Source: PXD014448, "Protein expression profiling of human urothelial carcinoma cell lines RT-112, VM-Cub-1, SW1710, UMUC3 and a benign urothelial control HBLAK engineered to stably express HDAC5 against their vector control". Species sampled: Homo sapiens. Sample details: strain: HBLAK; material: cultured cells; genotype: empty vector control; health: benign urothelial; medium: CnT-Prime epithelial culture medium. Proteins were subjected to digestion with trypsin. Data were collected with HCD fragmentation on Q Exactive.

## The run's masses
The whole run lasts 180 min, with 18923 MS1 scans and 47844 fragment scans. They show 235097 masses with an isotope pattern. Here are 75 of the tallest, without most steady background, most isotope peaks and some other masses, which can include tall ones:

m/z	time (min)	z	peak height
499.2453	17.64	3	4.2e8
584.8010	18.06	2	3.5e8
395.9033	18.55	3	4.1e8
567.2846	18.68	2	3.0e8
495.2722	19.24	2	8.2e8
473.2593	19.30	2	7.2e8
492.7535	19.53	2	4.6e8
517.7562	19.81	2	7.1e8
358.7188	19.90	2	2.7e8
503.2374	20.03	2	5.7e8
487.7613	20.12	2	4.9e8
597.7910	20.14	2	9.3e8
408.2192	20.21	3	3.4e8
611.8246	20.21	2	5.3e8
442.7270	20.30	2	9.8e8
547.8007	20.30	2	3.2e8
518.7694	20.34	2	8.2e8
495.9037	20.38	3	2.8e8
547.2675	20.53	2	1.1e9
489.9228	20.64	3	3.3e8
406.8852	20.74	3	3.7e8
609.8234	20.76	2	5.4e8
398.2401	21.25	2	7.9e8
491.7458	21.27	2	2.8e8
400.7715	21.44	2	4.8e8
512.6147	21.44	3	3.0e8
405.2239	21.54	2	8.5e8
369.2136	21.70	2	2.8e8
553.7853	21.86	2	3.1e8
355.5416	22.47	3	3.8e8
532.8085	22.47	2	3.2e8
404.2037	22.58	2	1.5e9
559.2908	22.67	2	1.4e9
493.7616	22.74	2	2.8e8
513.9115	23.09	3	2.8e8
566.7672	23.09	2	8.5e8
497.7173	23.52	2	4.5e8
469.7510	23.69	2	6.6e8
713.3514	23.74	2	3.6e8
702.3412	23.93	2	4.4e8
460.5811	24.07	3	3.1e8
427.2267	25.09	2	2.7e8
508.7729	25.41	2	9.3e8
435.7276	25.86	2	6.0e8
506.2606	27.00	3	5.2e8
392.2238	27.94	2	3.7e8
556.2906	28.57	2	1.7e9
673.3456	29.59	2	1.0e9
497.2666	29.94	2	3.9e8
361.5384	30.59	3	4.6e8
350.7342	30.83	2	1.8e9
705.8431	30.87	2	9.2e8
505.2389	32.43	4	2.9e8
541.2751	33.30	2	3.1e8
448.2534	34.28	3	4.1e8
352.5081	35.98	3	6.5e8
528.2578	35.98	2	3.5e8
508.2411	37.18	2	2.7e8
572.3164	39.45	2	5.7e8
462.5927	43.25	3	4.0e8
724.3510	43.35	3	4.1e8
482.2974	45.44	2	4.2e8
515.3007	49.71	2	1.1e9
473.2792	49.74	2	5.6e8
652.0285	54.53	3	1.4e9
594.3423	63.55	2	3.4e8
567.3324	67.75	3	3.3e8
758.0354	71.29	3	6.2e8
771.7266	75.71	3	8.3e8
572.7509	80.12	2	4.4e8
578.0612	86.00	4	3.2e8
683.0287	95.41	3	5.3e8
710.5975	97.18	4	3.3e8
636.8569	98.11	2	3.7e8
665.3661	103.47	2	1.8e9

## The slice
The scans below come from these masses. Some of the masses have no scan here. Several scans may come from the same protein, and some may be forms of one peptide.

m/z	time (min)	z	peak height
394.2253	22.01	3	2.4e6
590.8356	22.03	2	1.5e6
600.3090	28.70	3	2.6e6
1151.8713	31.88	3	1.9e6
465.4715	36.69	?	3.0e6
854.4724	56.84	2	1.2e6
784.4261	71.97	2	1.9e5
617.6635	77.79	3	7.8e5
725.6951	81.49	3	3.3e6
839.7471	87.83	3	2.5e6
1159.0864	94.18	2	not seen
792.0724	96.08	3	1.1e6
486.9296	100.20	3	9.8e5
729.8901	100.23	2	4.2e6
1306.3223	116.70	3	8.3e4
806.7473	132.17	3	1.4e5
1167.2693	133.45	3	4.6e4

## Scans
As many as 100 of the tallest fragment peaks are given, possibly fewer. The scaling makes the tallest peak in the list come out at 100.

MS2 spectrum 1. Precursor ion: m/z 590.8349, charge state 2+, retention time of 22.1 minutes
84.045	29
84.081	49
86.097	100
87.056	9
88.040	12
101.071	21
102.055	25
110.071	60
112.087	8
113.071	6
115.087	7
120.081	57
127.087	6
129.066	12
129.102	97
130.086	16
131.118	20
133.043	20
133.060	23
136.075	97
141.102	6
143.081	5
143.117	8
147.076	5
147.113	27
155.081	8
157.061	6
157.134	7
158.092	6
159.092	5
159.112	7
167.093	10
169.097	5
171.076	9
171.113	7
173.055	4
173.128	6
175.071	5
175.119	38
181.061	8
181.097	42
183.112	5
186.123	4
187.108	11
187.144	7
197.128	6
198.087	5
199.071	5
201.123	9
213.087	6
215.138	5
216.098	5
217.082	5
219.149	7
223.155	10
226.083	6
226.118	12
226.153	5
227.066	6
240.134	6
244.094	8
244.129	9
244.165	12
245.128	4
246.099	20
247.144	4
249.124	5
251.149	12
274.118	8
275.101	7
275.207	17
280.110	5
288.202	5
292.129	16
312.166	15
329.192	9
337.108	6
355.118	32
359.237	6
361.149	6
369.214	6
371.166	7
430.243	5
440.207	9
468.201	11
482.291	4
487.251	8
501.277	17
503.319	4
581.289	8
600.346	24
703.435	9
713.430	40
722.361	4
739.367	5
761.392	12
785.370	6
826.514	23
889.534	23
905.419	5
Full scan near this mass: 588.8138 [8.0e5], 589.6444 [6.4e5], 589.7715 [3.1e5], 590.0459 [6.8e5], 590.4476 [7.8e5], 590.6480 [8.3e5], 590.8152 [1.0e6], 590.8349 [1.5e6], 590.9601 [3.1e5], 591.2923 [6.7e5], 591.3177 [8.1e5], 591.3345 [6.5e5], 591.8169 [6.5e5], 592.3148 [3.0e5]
Peak identities: 147.113 is y1, 275.207 is y2, 503.319 is y4, 703.435 is y6, 889.534 is y8, 292.129 is b2, 129.102 is y1-H2O, 130.086 is y1-NH3, 274.118 is b2-H2O, 275.101 is b2-NH3, 361.149 is b3-H2O, 84.045 is imm(Q-NH3), 84.081 is imm(K-NH3), 86.097 is imm(L/I), 88.040 is imm(D), 101.071 is imm(Q), 136.075 is imm(Y)
Sequence: YQSVSLLDKK - confident, 99%

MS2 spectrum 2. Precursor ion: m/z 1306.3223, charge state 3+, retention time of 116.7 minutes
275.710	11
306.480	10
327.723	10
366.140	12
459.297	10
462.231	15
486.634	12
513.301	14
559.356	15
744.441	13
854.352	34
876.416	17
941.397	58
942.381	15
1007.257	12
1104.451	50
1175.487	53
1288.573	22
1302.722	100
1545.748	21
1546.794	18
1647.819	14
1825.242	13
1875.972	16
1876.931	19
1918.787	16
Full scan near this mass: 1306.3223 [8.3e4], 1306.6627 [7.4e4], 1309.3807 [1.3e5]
Peak identities: 559.356 is y5, 744.441 is y7, 1302.722 is y12, 1875.972 is y18
Sequence: SQQDTFLPHVEC(cam)GTITLIGATTENPSFQVNAALLSR selected as M+1 - unlikely, 30% / SQQDTFLPHVEC(cam)GTITLIGATTEN(deam)PSFQVNAALLSR - unlikely, 25% / another sequence or form - possible, 45%

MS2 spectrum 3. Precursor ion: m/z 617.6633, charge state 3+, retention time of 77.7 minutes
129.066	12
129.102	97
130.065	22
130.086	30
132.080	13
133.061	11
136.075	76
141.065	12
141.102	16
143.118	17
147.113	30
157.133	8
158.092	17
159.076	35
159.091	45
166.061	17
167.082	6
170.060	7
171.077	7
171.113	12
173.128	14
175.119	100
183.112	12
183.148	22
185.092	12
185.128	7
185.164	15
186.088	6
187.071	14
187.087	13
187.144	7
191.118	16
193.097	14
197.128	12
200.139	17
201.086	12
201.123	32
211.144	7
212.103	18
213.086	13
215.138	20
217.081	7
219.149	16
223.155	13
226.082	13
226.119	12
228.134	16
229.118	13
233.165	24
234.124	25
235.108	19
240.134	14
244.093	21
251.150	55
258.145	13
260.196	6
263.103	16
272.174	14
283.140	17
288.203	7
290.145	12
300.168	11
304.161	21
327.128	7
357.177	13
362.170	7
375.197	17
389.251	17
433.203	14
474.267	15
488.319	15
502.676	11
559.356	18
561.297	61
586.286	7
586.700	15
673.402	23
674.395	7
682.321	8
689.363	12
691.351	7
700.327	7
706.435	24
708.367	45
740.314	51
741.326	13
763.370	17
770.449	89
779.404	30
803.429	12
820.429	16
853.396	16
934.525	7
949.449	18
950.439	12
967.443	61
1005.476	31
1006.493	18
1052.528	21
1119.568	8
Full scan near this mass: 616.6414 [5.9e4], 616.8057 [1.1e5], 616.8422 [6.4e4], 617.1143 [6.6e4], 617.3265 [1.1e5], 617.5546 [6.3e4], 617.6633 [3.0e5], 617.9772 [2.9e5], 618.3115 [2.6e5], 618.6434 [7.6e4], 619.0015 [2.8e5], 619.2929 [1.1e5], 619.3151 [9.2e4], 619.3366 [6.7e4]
Peak identities: 175.119 is y1, 389.251 is y3, 488.319 is y4, 559.356 is y5, 673.402 is y6, 770.449 is y7, 244.093 is b2, 741.326 is b6, 158.092 is y1-NH3, 226.082 is b2-H2O, 950.439 is b8-H2O, 779.404 is b14-H2O^2+
Sequence: (carb)-AERPEDLNLPNAVITR - probable, 85% / another sequence or form - unlikely, 15%

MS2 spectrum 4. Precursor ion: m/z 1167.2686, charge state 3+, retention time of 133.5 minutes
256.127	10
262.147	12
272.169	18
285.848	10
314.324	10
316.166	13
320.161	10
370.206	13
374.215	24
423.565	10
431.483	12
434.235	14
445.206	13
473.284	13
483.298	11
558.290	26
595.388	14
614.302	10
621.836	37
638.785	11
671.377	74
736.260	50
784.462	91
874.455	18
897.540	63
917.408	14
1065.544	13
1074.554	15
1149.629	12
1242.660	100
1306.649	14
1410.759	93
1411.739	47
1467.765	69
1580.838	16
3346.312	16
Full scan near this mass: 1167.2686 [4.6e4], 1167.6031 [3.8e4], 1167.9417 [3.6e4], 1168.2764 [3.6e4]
Peak identities: 374.215 is y3, 473.284 is y4, 874.455 is y7, 1074.554 is y9, 1242.660 is y11, 621.836 is y11^2+, 1410.759 is y13, 1467.765 is y14, 1580.838 is y15, 558.290 is b5, 671.377 is b6, 784.462 is b7, 897.540 is b8, 256.127 is PAS internal, 316.166 is PAF internal, 445.206 is PAFE internal, 736.260 is PFSC(cam)ED internal
Sequence: LPAFELLIPFSC(cam)EDLSSLGPAPASLC(cam)QLVAQR - probable, 90%

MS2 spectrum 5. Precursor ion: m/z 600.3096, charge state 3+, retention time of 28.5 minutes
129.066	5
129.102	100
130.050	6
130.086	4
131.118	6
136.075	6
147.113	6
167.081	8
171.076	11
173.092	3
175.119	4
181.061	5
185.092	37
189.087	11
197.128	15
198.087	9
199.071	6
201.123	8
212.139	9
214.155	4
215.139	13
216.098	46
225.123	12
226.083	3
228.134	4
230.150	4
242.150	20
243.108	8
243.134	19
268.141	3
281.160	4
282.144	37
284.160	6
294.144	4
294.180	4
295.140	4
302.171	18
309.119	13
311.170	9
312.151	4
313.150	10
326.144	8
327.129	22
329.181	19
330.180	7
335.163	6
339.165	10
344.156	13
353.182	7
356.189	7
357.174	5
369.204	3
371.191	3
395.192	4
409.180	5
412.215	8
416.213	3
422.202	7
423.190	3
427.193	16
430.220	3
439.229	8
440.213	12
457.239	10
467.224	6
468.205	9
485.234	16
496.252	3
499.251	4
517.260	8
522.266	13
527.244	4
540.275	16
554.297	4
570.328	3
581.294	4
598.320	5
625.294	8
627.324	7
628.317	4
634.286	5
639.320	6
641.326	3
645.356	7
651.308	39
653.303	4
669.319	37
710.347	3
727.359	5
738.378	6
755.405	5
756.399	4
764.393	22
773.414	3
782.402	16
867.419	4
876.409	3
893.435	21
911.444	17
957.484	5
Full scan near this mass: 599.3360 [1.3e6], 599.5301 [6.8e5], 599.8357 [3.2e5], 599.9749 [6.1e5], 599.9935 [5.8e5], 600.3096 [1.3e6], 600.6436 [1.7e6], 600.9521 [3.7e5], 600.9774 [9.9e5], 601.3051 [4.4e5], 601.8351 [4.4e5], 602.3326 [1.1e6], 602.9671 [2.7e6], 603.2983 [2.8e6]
Peak identities: 147.113 is y1, 294.180 is y2, 457.239 is y3, 554.297 is y4, 641.326 is y5, 639.320 is b5, 129.102 is y1-H2O, 130.086 is y1-NH3, 440.213 is y3-NH3, 268.141 is b2-NH3, 136.075 is imm(Y)
Sequence: QRPAE(cam)IKDYSPYFK - unlikely, 25% / (cam)-QRPAEIKDYSPYFK - unlikely, 5% / QRPAEIK(cam)DYSPYFK - unlikely, 5% / another sequence or form - likely, 65%

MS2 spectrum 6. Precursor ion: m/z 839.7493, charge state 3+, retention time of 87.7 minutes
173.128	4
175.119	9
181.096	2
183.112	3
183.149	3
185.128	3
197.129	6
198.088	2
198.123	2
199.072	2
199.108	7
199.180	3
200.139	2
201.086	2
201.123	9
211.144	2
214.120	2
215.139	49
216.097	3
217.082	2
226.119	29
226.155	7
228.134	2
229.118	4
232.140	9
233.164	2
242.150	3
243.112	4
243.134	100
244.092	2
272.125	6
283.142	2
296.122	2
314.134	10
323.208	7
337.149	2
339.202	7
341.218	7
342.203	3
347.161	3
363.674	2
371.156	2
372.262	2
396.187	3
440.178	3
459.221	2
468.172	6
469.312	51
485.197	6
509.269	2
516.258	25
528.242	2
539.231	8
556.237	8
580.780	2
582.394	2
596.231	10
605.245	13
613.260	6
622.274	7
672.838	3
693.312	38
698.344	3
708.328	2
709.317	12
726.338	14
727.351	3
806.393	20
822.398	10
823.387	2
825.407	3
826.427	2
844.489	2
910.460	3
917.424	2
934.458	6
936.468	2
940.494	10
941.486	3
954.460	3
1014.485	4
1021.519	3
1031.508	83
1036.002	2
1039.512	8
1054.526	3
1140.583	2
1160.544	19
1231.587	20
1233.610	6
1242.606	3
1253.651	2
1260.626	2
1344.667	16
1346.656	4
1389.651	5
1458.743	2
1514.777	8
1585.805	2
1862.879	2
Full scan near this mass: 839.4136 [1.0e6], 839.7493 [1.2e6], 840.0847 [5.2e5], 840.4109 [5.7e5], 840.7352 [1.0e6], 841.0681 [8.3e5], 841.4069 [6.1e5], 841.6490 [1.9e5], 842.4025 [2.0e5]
Peak identities: none
Sequence: no peptide assigned

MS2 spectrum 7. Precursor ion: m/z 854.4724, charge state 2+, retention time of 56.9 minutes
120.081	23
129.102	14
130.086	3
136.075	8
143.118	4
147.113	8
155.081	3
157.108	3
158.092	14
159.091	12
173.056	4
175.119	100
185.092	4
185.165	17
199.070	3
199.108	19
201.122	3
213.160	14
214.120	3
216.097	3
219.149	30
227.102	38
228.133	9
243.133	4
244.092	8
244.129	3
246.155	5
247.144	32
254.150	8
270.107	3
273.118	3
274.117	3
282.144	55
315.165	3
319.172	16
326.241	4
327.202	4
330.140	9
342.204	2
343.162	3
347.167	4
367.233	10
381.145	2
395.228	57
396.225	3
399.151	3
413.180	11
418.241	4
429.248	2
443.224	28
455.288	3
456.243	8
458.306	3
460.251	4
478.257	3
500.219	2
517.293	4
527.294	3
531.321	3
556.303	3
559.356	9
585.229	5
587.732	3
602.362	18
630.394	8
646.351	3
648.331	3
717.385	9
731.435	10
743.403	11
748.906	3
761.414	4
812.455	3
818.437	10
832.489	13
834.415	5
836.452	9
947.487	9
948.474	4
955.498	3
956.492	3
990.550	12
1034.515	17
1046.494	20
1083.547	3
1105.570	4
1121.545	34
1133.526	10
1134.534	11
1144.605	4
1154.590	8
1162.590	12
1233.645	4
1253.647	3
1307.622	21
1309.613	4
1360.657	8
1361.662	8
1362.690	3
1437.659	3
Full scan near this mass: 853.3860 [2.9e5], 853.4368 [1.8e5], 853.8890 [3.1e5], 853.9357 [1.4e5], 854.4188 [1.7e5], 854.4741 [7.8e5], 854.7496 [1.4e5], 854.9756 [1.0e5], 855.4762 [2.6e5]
Peak identities: 175.119 is y1, 648.331 is y6, 761.414 is y7, 955.498 is y8, 478.257 is y8^2+, 1083.547 is y9, 1154.590 is y10, 1253.647 is y11, 213.160 is b2, 326.241 is b3, 455.288 is b4, 157.108 is y1-H2O, 158.092 is y1-NH3, 743.403 is y7-H2O, 185.165 is a2
Sequence: LVLEVAQH(cam)LGESTVR - likely, 70% / another sequence or form - unlikely, 30%

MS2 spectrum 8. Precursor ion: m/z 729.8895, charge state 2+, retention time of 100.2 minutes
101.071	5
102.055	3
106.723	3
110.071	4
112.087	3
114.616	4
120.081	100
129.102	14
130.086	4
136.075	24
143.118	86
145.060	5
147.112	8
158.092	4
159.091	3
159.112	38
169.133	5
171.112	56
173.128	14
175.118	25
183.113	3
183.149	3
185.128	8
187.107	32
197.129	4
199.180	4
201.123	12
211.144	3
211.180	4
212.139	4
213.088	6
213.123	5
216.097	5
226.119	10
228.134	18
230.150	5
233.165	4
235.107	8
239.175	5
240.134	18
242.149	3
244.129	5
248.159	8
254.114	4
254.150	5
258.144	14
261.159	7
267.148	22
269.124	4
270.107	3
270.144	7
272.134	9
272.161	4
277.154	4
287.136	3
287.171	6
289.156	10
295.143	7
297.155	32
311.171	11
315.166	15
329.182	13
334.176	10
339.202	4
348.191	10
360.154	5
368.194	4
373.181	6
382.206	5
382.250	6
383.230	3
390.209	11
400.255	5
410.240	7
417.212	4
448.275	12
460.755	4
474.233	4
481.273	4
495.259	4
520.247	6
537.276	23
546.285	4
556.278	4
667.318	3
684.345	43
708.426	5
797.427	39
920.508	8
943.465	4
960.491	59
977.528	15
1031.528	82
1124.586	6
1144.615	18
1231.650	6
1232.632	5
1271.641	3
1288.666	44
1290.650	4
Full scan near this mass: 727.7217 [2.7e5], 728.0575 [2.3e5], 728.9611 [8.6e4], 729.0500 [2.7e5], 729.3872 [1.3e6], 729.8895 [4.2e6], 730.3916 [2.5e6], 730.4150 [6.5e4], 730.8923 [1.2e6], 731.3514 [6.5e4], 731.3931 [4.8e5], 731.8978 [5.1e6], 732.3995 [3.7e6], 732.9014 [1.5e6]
Peak identities: 175.118 is y1, 390.209 is y3, 537.276 is y4, 684.345 is y5, 797.427 is y6, 960.491 is y7, 1031.528 is y8, 1144.615 is y9, 1231.650 is y10, 1288.666 is y11, 171.112 is b2, 228.134 is b3, 315.166 is b4, 158.092 is y1-NH3, 272.134 is y2-NH3, 373.181 is y3-NH3, 520.247 is y4-NH3, 667.318 is y5-NH3, 943.465 is y7-NH3, 1271.641 is y11-NH3, 297.155 is b4-H2O, 410.240 is b5-H2O, 481.273 is b6-H2O, 143.118 is a2, 287.171 is a4, 145.060 is GS internal, 173.128 is SI-CO internal, 183.113 is SI-H2O internal, 185.128 is IA internal, 201.123 is SI internal, 216.097 is TN internal, 226.119 is VGS-H2O internal, 233.165 is LF-CO internal, 235.107 is AY internal, 240.134 is GSI-H2O internal, 244.129 is VGS internal, 254.150 is SIA-H2O internal, 258.144 is GSI internal, 261.159 is LF internal, 267.148 is FF-CO internal, 272.161 is SIA internal, 277.154 is YL internal, 295.143 is FF internal, 329.182 is GSIA internal, 348.191 is IAY internal, 495.259 is AYLF internal, 112.087 is imm(R-NH3), 120.081 is imm(F), 136.075 is imm(Y)
Sequence: AVGSIAYLFFTNR - confident, 99%

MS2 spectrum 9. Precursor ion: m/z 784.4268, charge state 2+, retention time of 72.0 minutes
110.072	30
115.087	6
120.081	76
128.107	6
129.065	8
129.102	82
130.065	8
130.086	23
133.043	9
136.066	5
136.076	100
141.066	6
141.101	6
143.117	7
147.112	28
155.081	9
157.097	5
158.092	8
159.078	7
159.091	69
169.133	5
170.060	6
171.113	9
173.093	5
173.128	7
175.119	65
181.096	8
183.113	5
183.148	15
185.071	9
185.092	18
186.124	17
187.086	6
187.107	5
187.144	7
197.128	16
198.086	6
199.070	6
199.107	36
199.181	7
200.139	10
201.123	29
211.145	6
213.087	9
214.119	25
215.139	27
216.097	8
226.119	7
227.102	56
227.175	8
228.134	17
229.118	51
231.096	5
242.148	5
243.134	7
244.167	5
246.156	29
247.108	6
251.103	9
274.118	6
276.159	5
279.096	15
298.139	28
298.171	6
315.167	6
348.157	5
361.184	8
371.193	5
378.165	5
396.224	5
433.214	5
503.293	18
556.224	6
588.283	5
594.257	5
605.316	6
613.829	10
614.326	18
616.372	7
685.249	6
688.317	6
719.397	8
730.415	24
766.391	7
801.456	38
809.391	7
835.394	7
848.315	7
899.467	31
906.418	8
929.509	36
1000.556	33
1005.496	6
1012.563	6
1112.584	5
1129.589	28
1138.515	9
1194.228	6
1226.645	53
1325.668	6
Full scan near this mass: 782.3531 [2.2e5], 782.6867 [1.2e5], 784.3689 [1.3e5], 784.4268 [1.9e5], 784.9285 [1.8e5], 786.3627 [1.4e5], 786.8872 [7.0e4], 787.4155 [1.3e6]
Peak identities: 175.119 is y1, 503.293 is y4, 616.372 is y5, 730.415 is y6, 801.456 is y7, 929.509 is y8, 1000.556 is y9, 1129.589 is y10, 1226.645 is y11, 613.829 is y11^2+, 229.118 is b2, 158.092 is y1-NH3, 1112.584 is y10-NH3, 605.316 is y11-NH3^2+, 201.123 is a2, 298.139 is PEA internal, 315.167 is NLS internal
Sequence: IDLPEAQANLSQLR - confident, 99%

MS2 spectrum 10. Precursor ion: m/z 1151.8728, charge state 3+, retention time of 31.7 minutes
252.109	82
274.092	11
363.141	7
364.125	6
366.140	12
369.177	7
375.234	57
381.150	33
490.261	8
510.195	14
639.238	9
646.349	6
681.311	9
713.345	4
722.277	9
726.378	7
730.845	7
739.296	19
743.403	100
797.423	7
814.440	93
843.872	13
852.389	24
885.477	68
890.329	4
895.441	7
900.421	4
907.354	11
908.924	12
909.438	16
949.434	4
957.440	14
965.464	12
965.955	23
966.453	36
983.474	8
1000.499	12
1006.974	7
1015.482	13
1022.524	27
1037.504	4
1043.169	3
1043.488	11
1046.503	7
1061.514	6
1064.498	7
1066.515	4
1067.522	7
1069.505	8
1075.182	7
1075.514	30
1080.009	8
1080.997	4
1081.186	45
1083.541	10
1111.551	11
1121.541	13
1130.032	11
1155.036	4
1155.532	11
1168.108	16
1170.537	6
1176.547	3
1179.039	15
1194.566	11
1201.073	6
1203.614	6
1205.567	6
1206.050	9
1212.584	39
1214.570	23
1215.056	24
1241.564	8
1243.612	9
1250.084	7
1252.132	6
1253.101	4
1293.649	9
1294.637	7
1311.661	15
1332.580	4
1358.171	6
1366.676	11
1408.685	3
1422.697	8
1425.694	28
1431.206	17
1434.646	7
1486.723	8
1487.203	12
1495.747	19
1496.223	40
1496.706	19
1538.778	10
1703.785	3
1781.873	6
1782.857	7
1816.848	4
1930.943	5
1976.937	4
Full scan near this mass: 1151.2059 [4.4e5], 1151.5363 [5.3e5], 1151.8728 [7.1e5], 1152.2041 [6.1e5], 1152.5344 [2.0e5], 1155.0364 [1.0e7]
Peak identities: 375.234 is y3, 490.261 is y4, 646.349 is y6, 743.403 is y7, 814.440 is y8, 885.477 is y9, 1000.499 is y10, 1703.785 is y16, 852.389 is y16^2+, 726.378 is y7-NH3, 983.474 is y10-NH3, 1083.541 is y11-CH4SO, 1212.584 is y12-CH4SO, 1425.694 is y14-CH4SO, 900.421 is y18-H2O^2+, 1080.997 is b20-NH3^2+, 363.141 is NHE-H2O internal, 369.177 is PGVD internal, 381.150 is NHE internal, 510.195 is NHEE internal
Sequence: KNHEEEMNALRGQVGGDVNVEM(ox)DAAPGVDLSR - possible, 55% / KNHEEEM(ox)NALRGQVGGDVNVEMDAAPGVDLSR - unlikely, 35%

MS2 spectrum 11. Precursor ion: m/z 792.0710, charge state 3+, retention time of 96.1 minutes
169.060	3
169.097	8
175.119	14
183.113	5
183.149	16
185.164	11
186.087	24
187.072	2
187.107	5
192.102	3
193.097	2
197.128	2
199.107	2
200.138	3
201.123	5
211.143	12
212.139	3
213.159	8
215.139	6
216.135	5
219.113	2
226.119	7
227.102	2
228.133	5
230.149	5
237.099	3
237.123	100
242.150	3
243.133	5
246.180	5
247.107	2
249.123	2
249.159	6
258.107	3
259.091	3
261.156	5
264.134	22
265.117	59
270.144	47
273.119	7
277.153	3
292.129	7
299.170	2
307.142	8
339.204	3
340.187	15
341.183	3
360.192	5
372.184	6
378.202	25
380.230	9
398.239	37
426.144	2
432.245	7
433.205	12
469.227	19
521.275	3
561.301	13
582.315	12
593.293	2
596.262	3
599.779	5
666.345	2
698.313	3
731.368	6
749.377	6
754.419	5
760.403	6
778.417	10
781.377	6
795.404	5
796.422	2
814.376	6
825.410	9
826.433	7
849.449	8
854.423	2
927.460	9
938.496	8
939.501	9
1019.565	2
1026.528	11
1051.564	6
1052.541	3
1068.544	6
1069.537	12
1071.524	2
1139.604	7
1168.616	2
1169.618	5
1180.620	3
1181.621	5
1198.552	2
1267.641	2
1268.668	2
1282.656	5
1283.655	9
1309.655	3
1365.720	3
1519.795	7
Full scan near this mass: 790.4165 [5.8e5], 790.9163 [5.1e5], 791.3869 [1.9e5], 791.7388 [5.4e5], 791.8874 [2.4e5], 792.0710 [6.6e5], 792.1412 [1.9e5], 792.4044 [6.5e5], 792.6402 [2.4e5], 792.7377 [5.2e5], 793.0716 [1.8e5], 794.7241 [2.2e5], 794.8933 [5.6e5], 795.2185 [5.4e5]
Peak identities: none
Sequence: unknown

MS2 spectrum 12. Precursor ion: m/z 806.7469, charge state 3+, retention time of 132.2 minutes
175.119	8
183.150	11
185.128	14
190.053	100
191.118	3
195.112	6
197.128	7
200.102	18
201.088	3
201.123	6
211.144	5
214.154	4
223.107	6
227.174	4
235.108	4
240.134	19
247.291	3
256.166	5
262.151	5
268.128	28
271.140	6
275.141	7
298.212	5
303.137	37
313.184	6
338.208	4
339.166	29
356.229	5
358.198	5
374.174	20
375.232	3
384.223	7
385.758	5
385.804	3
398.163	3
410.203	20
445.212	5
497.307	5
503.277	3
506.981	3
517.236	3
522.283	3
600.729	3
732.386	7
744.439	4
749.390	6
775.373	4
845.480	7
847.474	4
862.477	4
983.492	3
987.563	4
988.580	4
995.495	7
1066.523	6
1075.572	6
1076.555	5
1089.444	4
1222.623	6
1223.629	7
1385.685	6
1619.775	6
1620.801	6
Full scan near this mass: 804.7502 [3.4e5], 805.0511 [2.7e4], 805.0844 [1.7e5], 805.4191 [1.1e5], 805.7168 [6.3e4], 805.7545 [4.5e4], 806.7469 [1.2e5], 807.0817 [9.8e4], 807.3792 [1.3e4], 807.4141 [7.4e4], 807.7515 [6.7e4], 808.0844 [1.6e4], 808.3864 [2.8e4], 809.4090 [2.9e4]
Peak identities: 732.386 is y6, 845.480 is y7, 1075.572 is y9, 1222.623 is y10, 1385.685 is y11, 1619.775 is y13, 190.053 is b1, 303.137 is b2, 374.174 is b3, 445.212 is b4, 356.229 is y3-H2O, 275.141 is a2, 256.166 is IAA internal, 271.140 is AAQ internal, 298.212 is LLA internal, 313.184 is AQL internal, 384.223 is IAAQ internal, 1223.629 is y10 isotope
Sequence: (ac)-M(ox)IAAQLLAYYFTELKDDQVK - confident, 99%

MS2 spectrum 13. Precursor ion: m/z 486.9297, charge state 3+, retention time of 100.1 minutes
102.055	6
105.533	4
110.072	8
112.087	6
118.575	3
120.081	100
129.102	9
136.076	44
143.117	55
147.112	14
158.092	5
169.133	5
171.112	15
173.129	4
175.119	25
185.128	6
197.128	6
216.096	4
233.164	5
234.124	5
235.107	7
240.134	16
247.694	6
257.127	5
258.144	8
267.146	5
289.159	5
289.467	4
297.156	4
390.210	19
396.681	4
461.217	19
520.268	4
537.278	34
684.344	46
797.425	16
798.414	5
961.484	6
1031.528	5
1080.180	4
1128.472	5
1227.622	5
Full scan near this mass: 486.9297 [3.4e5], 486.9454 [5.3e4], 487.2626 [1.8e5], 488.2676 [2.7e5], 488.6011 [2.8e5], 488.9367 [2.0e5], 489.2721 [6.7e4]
Same neutral mass as scan 8, in a different charge state and at about the same time. The peaks in common include that scan's b2, y1, y3, y4, y5, y6 and y8.
Peak identities: 175.119 is y1, 289.159 is y2, 390.210 is y3, 537.278 is y4, 684.344 is y5, 797.425 is y6, 1031.528 is y8, 171.112 is b2, 158.092 is y1-NH3, 297.156 is b4-H2O, 143.117 is a2, 185.128 is IA internal, 216.096 is TN internal, 235.107 is AY internal, 240.134 is GSI-H2O internal, 258.144 is GSI internal, 112.087 is imm(R-NH3), 120.081 is imm(F), 136.076 is imm(Y)
Sequence: AVGSIAYLFFTNR - confident, 98%

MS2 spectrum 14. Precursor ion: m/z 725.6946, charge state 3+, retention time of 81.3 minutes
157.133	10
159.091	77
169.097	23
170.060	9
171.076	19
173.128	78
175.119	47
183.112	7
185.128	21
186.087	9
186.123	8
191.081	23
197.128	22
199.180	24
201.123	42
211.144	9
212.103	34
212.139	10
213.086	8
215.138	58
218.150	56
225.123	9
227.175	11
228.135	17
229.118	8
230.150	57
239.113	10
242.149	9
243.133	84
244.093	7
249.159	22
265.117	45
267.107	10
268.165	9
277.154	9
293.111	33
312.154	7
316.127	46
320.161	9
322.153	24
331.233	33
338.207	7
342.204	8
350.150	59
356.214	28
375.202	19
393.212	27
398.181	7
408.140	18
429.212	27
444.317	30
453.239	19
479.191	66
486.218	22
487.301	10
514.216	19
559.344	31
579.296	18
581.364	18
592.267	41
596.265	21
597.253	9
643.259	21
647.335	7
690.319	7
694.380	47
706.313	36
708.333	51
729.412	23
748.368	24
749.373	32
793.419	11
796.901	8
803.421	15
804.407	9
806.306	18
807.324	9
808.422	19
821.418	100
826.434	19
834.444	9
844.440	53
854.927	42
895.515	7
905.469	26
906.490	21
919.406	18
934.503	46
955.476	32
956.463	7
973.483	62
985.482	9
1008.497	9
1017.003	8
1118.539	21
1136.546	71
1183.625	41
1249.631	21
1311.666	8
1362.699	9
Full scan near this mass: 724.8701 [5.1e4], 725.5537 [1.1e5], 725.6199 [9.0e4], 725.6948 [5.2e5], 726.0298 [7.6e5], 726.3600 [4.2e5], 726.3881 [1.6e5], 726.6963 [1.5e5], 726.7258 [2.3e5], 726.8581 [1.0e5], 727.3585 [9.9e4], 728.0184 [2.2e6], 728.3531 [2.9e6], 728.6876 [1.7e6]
Peak identities: 218.150 is y2, 331.233 is y3, 444.317 is y4, 559.344 is y5, 834.444 is y7, 230.150 is b2, 393.212 is b3, 579.296 is b4, 708.333 is b5, 821.418 is b6, 934.503 is b7, 201.123 is y2-NH3, 212.139 is b2-H2O, 375.202 is b3-H2O, 690.319 is b5-H2O, 793.419 is a6, 342.204 is DLI internal, 408.140 is YED internal, 429.212 is WEL internal, 479.191 is YWE internal, 159.091 is imm(W)
Sequence: TKYWELIYEDSM(cam)DLIAK - likely, 70% / another sequence or form - unlikely, 30%

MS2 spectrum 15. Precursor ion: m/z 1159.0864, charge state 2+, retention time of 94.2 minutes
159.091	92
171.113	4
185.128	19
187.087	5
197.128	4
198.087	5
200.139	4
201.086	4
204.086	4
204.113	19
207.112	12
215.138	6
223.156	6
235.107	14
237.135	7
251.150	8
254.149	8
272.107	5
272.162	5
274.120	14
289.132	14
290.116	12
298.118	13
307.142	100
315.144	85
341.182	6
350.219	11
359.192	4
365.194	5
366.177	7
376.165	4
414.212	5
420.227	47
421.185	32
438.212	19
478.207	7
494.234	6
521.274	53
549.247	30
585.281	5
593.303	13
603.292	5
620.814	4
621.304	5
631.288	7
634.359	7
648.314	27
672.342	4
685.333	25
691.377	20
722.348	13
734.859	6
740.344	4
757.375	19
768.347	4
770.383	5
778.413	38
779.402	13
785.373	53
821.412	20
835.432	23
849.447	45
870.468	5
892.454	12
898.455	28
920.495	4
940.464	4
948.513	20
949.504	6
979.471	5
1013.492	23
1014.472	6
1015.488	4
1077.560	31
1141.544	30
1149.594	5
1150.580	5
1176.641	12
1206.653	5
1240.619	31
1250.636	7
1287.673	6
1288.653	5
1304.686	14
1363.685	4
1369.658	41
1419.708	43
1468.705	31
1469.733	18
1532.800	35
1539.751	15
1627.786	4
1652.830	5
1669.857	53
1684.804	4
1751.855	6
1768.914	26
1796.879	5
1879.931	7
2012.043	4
Peak identities: 307.142 is y2, 420.227 is y3, 521.274 is y4, 634.359 is y5, 691.377 is y6, 778.413 is y7, 849.447 is y8, 948.513 is y9, 1077.560 is y10, 1176.641 is y11, 1304.686 is y12, 1419.708 is y13, 1532.800 is y14, 1669.857 is y15, 835.432 is y15^2+, 1768.914 is y16, 235.107 is b2, 421.185 is b3, 549.247 is b4, 648.314 is b5, 785.373 is b6, 898.455 is b7, 1013.492 is b8, 1141.544 is b9, 1240.619 is b10, 620.814 is b10^2+, 1369.658 is b11, 685.333 is b11^2+, 1468.705 is b12, 734.859 is b12^2+, 1539.751 is b13, 770.383 is b13^2+, 1796.879 is b16, 289.132 is y2-H2O, 290.116 is y2-NH3, 1287.673 is y12-NH3, 1652.830 is y15-NH3, 631.288 is b5-NH3, 768.347 is b6-NH3, 1879.931 is b17-H2O, 940.464 is b17-H2O^2+, 207.112 is a2, 757.375 is a6, 1150.580 is p-NH3^2+, 171.113 is VA internal, 197.128 is LT-H2O internal, 215.138 is LT internal, 223.156 is HL-CO internal, 237.135 is VH internal, 251.150 is HL internal, 254.149 is GLT-H2O internal, 272.162 is GLT internal, 274.120 is LC(cam) internal, 315.144 is WQ internal, 350.219 is VHL internal, 359.192 is SGLT internal, 365.194 is QVH internal, 366.177 is HLD internal, 414.212 is WQV internal, 478.207 is YWQ internal, 494.234 is HLDQ internal, 159.091 is imm(W)
Sequence: AYWQVHLDQVEVASGLTLC(cam)K - confident, 99%

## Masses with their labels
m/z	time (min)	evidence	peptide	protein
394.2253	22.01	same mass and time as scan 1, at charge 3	YQSVSLLDKK	LNPEP
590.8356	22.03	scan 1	YQSVSLLDKK	LNPEP
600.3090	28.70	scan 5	QRPAE(cam)IKDYSPYFK (only a guess)	KRT14 (or a close relative), a contaminant, if the peptide is right
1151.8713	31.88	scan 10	KNHEEEMNALRGQVGGDVNVEM(ox)DAAPGVDLSR (site uncertain)	KRT14 (or a close relative), a contaminant
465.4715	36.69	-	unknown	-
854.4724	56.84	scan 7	LVLEVAQH(cam)LGESTVR (uncertain)	ATP5F1B, if the peptide is right
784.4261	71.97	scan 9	IDLPEAQANLSQLR	MTG2
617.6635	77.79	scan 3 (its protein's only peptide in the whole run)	(carb)-AERPEDLNLPNAVITR	POLE3 (rests on one peptide)
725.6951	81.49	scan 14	TKYWELIYEDSM(cam)DLIAK (uncertain)	CS, if the peptide is right
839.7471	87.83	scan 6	unknown	-
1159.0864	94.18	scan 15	AYWQVHLDQVEVASGLTLC(cam)K	CTSD
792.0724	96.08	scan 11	unknown	-
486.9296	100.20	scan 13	AVGSIAYLFFTNR	LDLR
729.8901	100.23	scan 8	AVGSIAYLFFTNR	LDLR
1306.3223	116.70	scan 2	SQQDTFLPHVEC(cam)GTITLIGATTENPSFQVNAALLSR selected as M+1 (only a guess)	WRNIP1, if the peptide is right
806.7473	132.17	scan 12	(ac)-M(ox)IAAQLLAYYFTELKDDQVK	HK1
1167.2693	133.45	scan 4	LPAFELLIPFSC(cam)EDLSSLGPAPASLC(cam)QLVAQR	NLRX1